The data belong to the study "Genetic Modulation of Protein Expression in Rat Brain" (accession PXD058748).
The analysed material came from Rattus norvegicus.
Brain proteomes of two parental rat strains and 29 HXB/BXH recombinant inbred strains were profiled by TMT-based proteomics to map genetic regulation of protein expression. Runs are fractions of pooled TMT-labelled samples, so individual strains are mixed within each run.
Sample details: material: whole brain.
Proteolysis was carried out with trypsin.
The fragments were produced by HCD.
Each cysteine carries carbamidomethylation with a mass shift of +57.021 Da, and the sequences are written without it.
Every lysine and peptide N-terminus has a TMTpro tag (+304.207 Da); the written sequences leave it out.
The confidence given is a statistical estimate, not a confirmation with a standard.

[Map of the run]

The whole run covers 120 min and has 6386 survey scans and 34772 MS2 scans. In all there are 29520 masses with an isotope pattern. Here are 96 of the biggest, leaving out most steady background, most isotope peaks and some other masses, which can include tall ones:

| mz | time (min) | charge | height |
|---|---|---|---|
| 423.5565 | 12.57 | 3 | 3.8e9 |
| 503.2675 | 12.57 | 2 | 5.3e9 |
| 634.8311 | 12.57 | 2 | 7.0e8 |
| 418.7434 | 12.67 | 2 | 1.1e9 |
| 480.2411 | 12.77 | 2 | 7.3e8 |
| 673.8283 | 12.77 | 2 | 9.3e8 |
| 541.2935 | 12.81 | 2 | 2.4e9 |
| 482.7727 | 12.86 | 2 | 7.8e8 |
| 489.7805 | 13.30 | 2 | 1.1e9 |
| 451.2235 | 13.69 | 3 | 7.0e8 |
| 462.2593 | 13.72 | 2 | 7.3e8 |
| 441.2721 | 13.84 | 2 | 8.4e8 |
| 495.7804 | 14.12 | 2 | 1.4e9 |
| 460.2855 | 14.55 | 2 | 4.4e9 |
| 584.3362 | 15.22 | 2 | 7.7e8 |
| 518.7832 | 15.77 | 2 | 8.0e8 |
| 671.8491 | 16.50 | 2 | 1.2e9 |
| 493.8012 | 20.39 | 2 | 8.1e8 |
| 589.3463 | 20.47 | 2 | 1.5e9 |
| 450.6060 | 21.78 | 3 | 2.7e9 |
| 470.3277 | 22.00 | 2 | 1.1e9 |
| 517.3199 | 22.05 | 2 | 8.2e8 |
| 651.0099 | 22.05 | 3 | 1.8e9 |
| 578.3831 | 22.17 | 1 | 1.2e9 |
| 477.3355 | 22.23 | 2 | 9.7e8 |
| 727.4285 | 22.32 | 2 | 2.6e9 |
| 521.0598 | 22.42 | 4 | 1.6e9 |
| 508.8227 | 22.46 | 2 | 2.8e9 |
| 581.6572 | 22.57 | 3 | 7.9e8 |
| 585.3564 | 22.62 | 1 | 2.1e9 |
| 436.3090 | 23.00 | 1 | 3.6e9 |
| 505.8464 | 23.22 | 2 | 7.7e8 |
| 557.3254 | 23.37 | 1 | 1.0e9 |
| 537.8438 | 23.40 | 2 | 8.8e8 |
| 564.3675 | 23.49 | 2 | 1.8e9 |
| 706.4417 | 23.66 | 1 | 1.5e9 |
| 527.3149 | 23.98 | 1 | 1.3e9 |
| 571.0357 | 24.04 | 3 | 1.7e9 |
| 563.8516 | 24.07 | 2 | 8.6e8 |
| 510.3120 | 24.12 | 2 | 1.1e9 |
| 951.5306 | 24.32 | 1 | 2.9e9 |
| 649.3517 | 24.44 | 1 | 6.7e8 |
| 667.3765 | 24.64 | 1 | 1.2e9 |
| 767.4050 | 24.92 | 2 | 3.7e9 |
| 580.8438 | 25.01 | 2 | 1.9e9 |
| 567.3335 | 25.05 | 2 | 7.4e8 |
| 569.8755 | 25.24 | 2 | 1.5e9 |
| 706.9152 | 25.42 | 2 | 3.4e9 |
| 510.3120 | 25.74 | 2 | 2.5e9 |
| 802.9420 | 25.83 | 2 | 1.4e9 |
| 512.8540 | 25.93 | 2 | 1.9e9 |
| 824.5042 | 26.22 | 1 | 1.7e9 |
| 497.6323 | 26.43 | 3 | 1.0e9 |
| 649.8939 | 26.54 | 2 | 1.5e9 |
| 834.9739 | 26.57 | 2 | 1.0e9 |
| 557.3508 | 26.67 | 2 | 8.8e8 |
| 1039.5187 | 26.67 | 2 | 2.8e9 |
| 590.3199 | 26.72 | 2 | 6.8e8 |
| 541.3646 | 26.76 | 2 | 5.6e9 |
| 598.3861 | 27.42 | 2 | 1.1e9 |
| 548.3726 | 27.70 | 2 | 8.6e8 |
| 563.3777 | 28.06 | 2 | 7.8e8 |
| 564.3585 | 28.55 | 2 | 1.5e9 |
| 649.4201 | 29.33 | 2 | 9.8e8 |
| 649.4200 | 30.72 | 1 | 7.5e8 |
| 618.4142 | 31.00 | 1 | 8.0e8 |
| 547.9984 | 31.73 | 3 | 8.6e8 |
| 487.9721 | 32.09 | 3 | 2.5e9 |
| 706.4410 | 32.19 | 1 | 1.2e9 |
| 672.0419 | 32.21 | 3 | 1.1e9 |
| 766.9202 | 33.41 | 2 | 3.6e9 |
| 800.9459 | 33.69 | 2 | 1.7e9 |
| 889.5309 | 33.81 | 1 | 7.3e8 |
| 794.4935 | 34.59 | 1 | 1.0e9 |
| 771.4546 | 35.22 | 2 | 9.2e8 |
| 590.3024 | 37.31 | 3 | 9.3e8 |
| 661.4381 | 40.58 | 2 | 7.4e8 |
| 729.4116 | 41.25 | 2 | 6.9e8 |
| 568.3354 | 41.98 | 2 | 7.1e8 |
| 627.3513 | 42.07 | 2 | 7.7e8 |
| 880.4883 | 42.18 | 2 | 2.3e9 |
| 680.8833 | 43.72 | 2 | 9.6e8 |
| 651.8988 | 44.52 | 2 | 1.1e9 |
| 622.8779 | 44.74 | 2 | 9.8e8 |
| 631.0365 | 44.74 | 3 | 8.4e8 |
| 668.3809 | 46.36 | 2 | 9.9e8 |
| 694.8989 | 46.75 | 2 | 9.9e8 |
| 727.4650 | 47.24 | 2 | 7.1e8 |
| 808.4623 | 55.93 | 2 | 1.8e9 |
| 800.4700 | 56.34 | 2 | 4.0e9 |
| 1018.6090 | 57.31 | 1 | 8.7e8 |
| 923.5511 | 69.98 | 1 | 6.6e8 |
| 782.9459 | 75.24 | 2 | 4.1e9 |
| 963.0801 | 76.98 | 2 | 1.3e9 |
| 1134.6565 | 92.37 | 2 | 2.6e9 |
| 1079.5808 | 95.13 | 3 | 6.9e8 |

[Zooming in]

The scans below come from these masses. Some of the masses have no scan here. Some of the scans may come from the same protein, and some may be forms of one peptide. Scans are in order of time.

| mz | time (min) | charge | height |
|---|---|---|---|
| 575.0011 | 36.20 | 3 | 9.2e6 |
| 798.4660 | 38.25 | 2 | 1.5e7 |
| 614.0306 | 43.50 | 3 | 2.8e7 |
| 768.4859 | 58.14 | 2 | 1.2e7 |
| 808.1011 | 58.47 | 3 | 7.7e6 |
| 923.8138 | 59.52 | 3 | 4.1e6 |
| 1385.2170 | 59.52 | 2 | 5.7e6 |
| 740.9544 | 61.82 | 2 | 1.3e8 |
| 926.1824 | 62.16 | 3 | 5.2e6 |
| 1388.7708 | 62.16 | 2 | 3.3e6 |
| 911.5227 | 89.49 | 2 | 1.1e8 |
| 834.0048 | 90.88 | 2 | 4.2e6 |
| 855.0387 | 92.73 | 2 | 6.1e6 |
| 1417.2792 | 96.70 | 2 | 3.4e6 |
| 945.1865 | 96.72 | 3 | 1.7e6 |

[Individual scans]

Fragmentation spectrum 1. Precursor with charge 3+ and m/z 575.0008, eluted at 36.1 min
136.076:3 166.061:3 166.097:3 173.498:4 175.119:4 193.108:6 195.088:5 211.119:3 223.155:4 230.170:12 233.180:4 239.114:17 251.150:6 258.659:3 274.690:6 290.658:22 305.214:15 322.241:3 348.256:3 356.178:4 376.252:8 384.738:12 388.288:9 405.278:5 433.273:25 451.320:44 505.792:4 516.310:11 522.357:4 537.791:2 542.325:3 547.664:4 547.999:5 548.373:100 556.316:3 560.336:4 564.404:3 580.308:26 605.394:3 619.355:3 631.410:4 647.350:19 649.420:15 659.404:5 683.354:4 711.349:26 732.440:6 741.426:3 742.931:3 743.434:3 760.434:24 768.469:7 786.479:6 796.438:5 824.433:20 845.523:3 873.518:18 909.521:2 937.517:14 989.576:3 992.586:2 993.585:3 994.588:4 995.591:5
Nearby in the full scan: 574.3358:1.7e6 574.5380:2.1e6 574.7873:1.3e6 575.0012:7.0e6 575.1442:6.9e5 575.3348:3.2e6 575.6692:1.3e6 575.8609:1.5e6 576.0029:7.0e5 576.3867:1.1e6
Putative peptide: QM[+15.9949]MLIHTPK (secure, 98%)
Protein: ATP synthase F(0) complex subunit a (Mt-atp6, P05504)
Ions assigned: y2 = 548.373, y1 = 451.320, b3 = 711.349, b2 = 580.308, b1 = 433.273, b4-CH4SO = 760.434, b4 = 824.433, b3-CH4SO = 647.350, b5-CH4SO = 873.518, internal HT = 239.114, y3 = 649.420, tag ion = 305.214, b5 = 937.517, y4-H2O 2+ = 384.738, b2-CH4SO = 516.310, y4-H2O = 768.469, y2 2+ = 274.690, y4 = 786.479, internal IH = 251.150, a4 = 796.438, a1 = 405.278, y3-H2O = 631.410, a3 = 683.354, internal IH-CO = 223.155, internal HT-CO = 211.119, a5 = 909.521, b6 2+ = 537.791

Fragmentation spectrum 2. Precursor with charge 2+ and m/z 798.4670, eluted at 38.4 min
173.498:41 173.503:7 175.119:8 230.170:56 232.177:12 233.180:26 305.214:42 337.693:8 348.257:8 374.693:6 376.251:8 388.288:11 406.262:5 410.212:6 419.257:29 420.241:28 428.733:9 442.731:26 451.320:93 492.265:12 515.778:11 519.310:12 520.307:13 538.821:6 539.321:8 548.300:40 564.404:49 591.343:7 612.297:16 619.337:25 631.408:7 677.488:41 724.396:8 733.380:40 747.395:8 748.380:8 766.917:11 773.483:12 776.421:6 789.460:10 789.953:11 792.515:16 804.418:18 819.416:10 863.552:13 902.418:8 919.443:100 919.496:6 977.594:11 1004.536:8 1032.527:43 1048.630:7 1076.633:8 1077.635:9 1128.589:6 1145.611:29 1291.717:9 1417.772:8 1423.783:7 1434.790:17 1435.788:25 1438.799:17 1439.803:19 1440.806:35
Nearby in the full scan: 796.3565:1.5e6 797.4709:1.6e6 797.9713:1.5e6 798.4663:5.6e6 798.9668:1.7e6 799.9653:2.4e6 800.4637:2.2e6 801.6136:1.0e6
Putative peptide: NEANADILK (secure, 99%)
Protein: RELT-like 1 (Rell1, A0A8I6AI49)
Ions assigned: b6 = 919.443, y1 = 451.320, y2 = 564.404, b7 = 1032.527, tag ion = 305.214, y3 = 677.488, b2 = 548.300, b4 = 733.380, b1 = 419.257, b8 = 1145.611, b3 = 619.337, b5 = 804.418, y4 = 792.515, a2 = 520.307, y5 = 863.552, precursor-NH3 2+ = 789.953, y6 = 977.594, precursor-H2O 2+ = 789.460, b6-NH3 = 902.418, a7 = 1004.536, a3 = 591.343, y7 = 1048.630, b8-NH3 = 1128.589, a5 = 776.421

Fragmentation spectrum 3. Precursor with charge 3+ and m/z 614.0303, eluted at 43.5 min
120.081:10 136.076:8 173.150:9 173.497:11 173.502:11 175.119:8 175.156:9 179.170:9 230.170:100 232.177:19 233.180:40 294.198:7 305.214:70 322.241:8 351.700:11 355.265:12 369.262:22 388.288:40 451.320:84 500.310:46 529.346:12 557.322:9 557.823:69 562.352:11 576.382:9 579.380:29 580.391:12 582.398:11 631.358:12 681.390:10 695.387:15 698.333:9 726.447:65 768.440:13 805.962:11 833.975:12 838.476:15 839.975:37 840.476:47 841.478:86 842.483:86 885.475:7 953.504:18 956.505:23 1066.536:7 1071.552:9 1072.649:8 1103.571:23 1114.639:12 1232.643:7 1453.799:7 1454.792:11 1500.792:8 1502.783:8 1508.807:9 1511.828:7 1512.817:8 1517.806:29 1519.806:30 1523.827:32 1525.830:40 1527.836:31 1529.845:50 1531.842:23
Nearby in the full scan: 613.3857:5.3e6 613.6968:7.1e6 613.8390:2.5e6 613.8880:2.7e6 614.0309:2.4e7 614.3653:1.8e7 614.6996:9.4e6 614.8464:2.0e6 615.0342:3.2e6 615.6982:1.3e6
Putative peptide: KFDDFQK (secure, 99%)
Protein: Spectrin alpha chain, non-erythrocytic 1 (Sptan1, P16086)
Ions assigned: y4 isotope = 842.483, y4 = 841.478, y1 = 451.320, tag ion = 305.214, b4 2+ = 557.823, y3 = 726.447, b3 2+ = 500.310, y2 = 579.380, y5 = 956.505, y6 = 1103.571, b1 2+ = 369.262, b6 2+ = 695.387, b4 = 1114.639, b5 2+ = 631.358, y2-NH3 = 562.352, Imm-F = 120.081

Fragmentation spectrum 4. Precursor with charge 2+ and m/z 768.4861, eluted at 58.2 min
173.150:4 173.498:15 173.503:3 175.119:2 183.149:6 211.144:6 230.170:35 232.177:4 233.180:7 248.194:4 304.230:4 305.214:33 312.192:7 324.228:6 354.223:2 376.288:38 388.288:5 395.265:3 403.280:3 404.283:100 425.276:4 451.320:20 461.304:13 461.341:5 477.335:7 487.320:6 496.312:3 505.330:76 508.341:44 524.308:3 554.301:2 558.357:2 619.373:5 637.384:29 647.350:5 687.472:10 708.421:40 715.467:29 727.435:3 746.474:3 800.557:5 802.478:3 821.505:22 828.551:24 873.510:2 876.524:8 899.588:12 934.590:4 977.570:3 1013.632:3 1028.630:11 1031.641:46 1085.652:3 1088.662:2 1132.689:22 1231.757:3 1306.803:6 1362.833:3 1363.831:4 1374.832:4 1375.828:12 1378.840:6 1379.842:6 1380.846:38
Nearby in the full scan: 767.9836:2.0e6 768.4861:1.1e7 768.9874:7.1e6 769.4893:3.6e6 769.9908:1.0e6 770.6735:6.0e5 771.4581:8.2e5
Putative peptide: VTPLLAEGK (secure, 99%)
Protein: Erythrocyte membrane protein band 4.1-like 2 (Epb41l2, A0A0G2K162)
Ions assigned: b1 = 404.283, b2 = 505.330, y7 = 1031.641, y2 = 508.341, y4 = 708.421, a1 = 376.288, tag ion = 305.214, b4 = 715.467, y3 = 637.384, b5 = 828.551, y5 = 821.505, y8 = 1132.689, y1 = 451.320, b6 = 899.588, b7 = 1028.630, a4 = 687.472, a2 = 477.335, internal TPL = 312.192, b2-H2O = 487.320, internal PL-CO = 183.149, internal PL = 211.144, internal PLL = 324.228, y3-H2O = 619.373, a5 = 800.557, y6 = 934.590, internal TPLL = 425.276, y7-H2O = 1013.632, internal PLLAE = 524.308, b8 = 1085.652, internal PLLA = 395.265

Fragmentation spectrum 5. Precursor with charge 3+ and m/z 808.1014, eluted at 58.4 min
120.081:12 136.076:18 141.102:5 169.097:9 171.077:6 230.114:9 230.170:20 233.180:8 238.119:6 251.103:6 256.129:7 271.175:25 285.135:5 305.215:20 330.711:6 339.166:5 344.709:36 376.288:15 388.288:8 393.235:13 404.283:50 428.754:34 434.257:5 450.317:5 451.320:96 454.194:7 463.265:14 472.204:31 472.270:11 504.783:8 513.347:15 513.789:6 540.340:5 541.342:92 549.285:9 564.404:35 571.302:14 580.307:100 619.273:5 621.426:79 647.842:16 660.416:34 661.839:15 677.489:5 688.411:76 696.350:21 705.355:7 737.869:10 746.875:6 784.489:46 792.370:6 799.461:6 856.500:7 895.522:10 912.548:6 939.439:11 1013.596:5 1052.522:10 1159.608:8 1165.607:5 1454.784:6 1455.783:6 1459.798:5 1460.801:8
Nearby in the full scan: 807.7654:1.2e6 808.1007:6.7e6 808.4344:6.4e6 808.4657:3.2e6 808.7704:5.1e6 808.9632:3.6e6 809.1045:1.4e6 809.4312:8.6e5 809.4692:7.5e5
Putative peptide: VHFPASTDYSTQYGLK (secure, 99%)
Protein: Plakophilin 4 (Pkp4, F1M2K6)
Ions assigned: b8 2+ = 580.307, y1 = 451.320, b2 = 541.342, y3 = 621.426, b3 = 688.411, b1 = 404.283, y4 = 784.489, b3 2+ = 344.709, y2 = 564.404, a3 = 660.416, b5 2+ = 428.754, internal PASTD = 472.204, b2 2+ = 271.175, b10-H2O 2+ = 696.350, tag ion = 305.215, Imm-Y = 136.076, b9 2+ = 661.839, a2 = 513.347, a1 = 376.288, b6-H2O 2+ = 463.265, b8-H2O 2+ = 571.302, b4 2+ = 393.235, Imm-F = 120.081, b6 2+ = 472.270, y5-NH3 = 895.522, internal PA = 169.097, internal TQ = 230.114, b8 = 1159.608, b10 2+ = 705.355, internal PAS = 256.129, b5 = 856.500, b11-H2O 2+ = 746.875, internal PAS-H2O = 238.119, b7-H2O 2+ = 513.789, y5 = 912.548, internal YS = 251.103, internal PA-CO = 141.102, y6 = 1013.596, internal HF = 285.135

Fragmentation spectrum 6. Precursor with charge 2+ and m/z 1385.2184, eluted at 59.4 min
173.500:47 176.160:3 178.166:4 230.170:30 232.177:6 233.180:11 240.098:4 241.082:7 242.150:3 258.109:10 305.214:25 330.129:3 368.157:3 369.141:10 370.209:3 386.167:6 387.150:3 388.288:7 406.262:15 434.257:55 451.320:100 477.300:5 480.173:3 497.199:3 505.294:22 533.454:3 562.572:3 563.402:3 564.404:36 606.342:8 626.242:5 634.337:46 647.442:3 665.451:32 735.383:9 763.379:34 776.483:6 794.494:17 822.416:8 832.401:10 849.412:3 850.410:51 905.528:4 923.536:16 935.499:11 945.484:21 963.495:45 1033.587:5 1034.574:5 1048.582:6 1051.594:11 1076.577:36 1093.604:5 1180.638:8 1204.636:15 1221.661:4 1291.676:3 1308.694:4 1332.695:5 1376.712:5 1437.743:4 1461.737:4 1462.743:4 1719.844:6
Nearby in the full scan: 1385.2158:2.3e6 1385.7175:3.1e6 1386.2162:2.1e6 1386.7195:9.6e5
Putative peptide: EAEESLLQQEQEQEETLK (secure, 99%)
Protein: GRIP1-associated protein 1 (Gripap1, Q9JHZ4)
Ions assigned: y1 = 451.320, b1 = 434.257, b5 = 850.410, b3 = 634.337, b6 = 963.495, b7 = 1076.577, y2 = 564.404, b4 = 763.379, y3 = 665.451, tag ion = 305.214, b2 = 505.294, b6-H2O = 945.484, y4 = 794.494, y5 = 923.536, b8 = 1204.636, a1 = 406.262, a6 = 935.499, y6 = 1051.594, internal QE = 258.109, b5-H2O = 832.401, internal EQE-H2O = 369.141, a4 = 735.383, y7 = 1180.638, a3 = 606.342, a5 = 822.416, y4-H2O = 776.483, internal QQE = 386.167, a7 = 1048.582, b9 = 1332.695, y6-H2O = 1033.587, precursor-NH3 2+ = 1376.712, a2 = 477.300, y6-NH3 = 1034.574, y9 = 1437.743, internal QE-H2O = 240.098, y5-H2O = 905.528, b10 isotope = 1462.743, b10 = 1461.737, y8 = 1308.694, y8-NH3 = 1291.676, y3-H2O = 647.442, internal QQE-H2O = 368.157, internal EQE = 387.150, internal LQ = 242.150, internal AEE = 330.129, internal LQQ = 370.209

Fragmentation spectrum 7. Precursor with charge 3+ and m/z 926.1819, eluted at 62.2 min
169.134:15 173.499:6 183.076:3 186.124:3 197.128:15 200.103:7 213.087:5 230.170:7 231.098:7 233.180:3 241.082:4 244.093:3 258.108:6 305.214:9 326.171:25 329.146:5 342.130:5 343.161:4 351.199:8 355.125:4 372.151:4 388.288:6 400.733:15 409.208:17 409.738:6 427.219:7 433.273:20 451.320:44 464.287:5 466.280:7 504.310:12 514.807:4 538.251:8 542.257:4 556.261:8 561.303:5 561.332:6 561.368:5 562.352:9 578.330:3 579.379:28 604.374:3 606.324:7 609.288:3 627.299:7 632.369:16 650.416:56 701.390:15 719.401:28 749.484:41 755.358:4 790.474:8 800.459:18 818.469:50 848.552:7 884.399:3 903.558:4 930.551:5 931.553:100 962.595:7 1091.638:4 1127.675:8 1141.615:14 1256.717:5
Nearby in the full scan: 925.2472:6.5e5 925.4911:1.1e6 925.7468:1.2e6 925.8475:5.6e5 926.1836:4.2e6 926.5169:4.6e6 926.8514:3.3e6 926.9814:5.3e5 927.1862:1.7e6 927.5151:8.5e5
Putative peptide: QAGASVLPVETEAQENVVAQK (secure, 99%)
Protein: Erythrocyte membrane protein band 4.1-like 2 (Epb41l2, A0A0G2K162)
Ions assigned: b7 = 931.553, y3 = 650.416, b6 = 818.469, y1 = 451.320, y4 = 749.484, b5 = 719.401, y2 = 579.379, internal PVE = 326.171, b1 = 433.273, b6-H2O = 800.459, b4 = 632.369, internal PV = 197.128, internal PV-CO = 169.134, b5-H2O = 701.390, b2 = 504.310, tag ion = 305.214, y2-NH3 = 562.352, a6 = 790.474, b9 = 1127.675, internal PVETE = 556.261, internal AQ = 200.103, internal PVET = 427.219, internal PVETEA = 627.299, y6 = 962.595, internal ET = 231.098, y5 = 848.552, b3 = 561.332, internal QE = 258.108, b10 = 1256.717, y2-H2O = 561.368, internal ET-H2O = 213.087, internal EAQ = 329.146, internal ENV = 343.161, a7 = 903.558, y7 = 1091.638, internal QEN = 372.151, a4 = 604.374, internal EN = 244.093

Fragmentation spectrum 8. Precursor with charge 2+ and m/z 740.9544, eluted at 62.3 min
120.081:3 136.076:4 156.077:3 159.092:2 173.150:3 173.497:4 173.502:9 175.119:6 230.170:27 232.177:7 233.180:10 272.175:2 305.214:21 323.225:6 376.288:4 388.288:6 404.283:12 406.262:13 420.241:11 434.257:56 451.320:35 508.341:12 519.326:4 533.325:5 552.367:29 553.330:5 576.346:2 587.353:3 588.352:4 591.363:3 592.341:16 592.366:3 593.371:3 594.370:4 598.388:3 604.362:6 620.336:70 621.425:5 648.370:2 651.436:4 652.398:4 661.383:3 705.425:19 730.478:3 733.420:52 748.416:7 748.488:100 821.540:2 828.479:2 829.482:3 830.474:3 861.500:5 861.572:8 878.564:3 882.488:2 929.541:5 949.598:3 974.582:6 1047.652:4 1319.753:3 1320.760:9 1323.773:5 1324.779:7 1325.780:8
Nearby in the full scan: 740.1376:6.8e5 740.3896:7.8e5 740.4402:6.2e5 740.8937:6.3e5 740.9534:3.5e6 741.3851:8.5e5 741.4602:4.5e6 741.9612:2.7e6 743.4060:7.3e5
Putative peptide: EWIPVTK (secure, 99%)
Protein: Small ribosomal subunit protein uS5 (Rps2, P27952)
Ions assigned: y4 = 748.488, b2 = 620.336, b1 = 434.257, b3 = 733.420, y1 = 451.320, y2 = 552.367, tag ion = 305.214, a3 = 705.425, a2 = 592.341, a1 = 406.262, y5 = 861.572, b5 = 929.541, y3 = 651.436, y6 = 1047.652, y4-H2O = 730.478, b4 = 830.474, Imm-W = 159.092

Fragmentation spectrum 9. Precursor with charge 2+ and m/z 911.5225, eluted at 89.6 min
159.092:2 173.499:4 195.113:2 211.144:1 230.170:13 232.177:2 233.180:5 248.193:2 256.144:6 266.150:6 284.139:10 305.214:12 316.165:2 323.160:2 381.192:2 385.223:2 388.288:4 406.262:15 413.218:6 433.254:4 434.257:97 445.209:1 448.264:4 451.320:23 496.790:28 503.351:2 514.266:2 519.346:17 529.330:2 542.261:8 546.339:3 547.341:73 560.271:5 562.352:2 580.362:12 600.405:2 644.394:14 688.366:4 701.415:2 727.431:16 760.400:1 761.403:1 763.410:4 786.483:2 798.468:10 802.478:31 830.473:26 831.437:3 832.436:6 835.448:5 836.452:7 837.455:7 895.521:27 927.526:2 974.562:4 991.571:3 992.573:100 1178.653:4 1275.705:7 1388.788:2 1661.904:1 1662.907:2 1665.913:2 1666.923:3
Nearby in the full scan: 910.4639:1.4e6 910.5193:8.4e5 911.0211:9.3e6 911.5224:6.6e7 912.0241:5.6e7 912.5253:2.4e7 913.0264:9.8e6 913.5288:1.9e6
Putative peptide: ELPWPPAFEK (secure, 99%)
Protein: Dipeptidyl peptidase 3 (Dpp3, O55096)
Ions assigned: y6 = 992.573, b1 = 434.257, b2 = 547.341, a4 = 802.478, y6 2+ = 496.790, y5 = 895.521, b4 = 830.473, y1 = 451.320, a2 = 519.346, y3 = 727.431, a1 = 406.262, b3 = 644.394, tag ion = 305.214, y2 = 580.362, y4 = 798.468, internal PW = 284.139, internal PPAFE = 542.261, y8 = 1275.705, internal PPAF = 413.218, internal PPA = 266.150, internal PW-CO = 256.144, y6-H2O = 974.562, y5 2+ = 448.264, y7 = 1178.653, Imm-W = 159.092, y2-H2O = 562.352, internal PP = 195.113, internal PWP = 381.192, y9 = 1388.788, internal PAF = 316.165, b5 = 927.526, b2-H2O = 529.330, internal LP = 211.144, internal PAFE = 445.209

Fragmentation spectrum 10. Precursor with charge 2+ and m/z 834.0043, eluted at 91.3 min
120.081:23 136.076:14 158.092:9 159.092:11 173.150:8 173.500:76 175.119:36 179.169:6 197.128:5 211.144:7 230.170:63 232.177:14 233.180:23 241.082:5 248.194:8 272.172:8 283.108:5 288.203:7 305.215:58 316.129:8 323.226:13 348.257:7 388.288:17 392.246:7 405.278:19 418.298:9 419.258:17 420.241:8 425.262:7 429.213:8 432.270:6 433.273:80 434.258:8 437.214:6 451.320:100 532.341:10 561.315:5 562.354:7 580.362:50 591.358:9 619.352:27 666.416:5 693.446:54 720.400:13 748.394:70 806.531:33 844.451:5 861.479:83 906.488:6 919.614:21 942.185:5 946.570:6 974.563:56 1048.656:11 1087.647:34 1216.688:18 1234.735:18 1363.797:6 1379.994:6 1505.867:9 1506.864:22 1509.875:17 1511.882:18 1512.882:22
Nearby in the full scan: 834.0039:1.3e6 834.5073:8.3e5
Putative peptide: QWELLLEK (secure, 99%)
Protein: Spectrin alpha chain, non-erythrocytic 1 (Sptan1, P16086)
Ions assigned: y1 = 451.320, b4 = 861.479, b1 = 433.273, b3 = 748.394, tag ion = 305.215, b5 = 974.563, y3 = 693.446, y2 = 580.362, b6 = 1087.647, y4 = 806.531, b2 = 619.352, y5 = 919.614, a1 = 405.278, y7 = 1234.735, b7 = 1216.688, a3 = 720.400, Imm-W = 159.092, y6 = 1048.656, a2 = 591.358, internal WEL = 429.213, internal WE = 316.129, y2-H2O = 562.354, a5 = 946.570, b4-NH3 = 844.451

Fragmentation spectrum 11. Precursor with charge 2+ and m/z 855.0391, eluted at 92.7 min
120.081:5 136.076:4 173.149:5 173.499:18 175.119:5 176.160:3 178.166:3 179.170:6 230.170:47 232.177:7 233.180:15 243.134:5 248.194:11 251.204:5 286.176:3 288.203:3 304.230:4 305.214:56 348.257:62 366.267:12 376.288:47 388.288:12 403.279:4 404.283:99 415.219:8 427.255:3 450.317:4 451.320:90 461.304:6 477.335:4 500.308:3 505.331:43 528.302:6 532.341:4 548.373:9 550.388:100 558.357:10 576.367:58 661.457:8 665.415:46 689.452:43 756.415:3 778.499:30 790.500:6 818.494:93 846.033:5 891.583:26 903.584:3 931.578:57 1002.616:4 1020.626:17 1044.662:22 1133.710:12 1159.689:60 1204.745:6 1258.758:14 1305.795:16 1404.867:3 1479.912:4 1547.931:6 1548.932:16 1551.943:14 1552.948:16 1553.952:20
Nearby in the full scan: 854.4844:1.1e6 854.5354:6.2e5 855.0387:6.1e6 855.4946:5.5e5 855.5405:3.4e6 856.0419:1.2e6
Putative peptide: VTALELLDVK (secure, 99%)
Protein: Unc-80 homolog, NALCN channel complex subunit (Unc80, D3ZXX3)
Ions assigned: y2 = 550.388, b1 = 404.283, b5 = 818.494, y1 = 451.320, b8 = 1159.689, b3 = 576.367, b6 = 931.578, tag ion = 305.214, a1 = 376.288, y3 = 665.415, b4 = 689.452, b2 = 505.331, y4 = 778.499, y5 = 891.583, b7 = 1044.662, y6 = 1020.626, y9 = 1305.795, b9 = 1258.758, y7 = 1133.710, b3-H2O = 558.357, a3 = 548.373, a4 = 661.457, internal TALE = 415.219, a5 = 790.500, y8 = 1204.745, internal LE = 243.134, precursor-H2O 2+ = 846.033, y6-H2O = 1002.616, a2 = 477.335, a6 = 903.584, internal ALEL = 427.255, internal TAL = 286.176

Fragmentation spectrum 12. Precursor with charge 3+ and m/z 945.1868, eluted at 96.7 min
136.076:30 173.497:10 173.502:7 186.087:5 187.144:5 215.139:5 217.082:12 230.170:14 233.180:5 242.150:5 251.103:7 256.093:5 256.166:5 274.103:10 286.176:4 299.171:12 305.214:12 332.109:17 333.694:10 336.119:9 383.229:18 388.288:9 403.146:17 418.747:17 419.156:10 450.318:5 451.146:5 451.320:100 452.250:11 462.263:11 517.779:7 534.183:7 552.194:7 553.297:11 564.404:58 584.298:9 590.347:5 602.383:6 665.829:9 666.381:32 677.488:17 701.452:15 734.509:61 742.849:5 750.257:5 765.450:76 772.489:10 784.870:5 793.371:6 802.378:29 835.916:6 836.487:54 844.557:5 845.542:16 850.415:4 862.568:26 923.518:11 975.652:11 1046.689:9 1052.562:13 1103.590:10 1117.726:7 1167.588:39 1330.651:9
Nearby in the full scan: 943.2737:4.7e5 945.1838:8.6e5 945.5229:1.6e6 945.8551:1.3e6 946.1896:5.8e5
Putative peptide: M[+15.9949]TLVASEDYGDTLAAIQGLLK (secure, 99%)
Protein: Spectrin alpha chain, non-erythrocytic 1 (Sptan1, P16086)
Ions assigned: y1 = 451.320, b4 = 765.450, y4 = 734.509, y2 = 564.404, b5 = 836.487, b8 = 1167.588, b3 = 666.381, Imm-Y = 136.076, y5 = 862.568, internal ASED = 403.146, internal SED = 332.109, y3 = 677.488, y5-NH3 = 845.542, b4-CH4SO = 701.452, b7 = 1052.562, internal SE = 217.082, tag ion = 305.214, internal IQG = 299.171, b6 = 923.518, y6 = 975.652, b1 = 452.250, b2 = 553.297, internal GDT = 274.103, b8-CH4SO = 1103.590, b5-CH4SO = 772.489, b9 = 1330.651, y7 = 1046.689, internal DYG = 336.119, y8 = 1117.726, b3-CH4SO = 602.383, internal QG = 186.087, internal TL-CO = 187.144, internal TL = 215.139, internal GDT-H2O = 256.093, internal IQ = 242.150, internal LAA = 256.166, internal DYGD = 451.146, internal TLA = 286.176

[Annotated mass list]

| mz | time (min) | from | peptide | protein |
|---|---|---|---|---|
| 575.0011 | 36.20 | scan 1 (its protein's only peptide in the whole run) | QM[+15.9949]MLIHTPK | Mt-atp6 (rests on one peptide) |
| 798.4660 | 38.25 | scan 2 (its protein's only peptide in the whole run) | NEANADILK | Rell1 (rests on one peptide) |
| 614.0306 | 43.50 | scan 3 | KFDDFQK | Sptan1 |
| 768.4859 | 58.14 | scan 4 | VTPLLAEGK | Epb41l2 |
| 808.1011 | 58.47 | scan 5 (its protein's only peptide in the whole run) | VHFPASTDYSTQYGLK | Pkp4 (rests on one peptide) |
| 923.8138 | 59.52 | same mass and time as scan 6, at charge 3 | EAEESLLQQEQEQEETLK | Gripap1 |
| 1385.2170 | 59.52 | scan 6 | EAEESLLQQEQEQEETLK | Gripap1 |
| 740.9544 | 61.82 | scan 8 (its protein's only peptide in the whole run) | EWIPVTK | Rps2 (rests on one peptide) |
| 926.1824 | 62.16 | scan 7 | QAGASVLPVETEAQENVVAQK | Epb41l2 |
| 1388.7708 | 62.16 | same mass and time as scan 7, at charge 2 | QAGASVLPVETEAQENVVAQK | Epb41l2 |
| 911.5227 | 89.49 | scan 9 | ELPWPPAFEK | Dpp3 |
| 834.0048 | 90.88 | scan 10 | QWELLLEK | Sptan1 |
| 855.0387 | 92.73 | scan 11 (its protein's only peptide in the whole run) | VTALELLDVK | Unc80 (rests on one peptide) |
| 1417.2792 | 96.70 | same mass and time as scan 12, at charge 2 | M[+15.9949]TLVASEDYGDTLAAIQGLLK | Sptan1 |
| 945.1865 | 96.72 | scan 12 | M[+15.9949]TLVASEDYGDTLAAIQGLLK | Sptan1 |

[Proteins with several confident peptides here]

- Scans 3, 10 and 12: 3 peptides of Spectrin alpha chain, non-erythrocytic 1 (Sptan1, P16086). These scans cover residues 130-137, 1132-1138 and 1890-1910 of its 2472 residues.
- Scans 4 and 7: 2 peptides of Erythrocyte membrane protein band 4.1-like 2 (Epb41l2, A0A0G2K162). These scans cover residues 595-603 and 845-865 of its 1048 residues.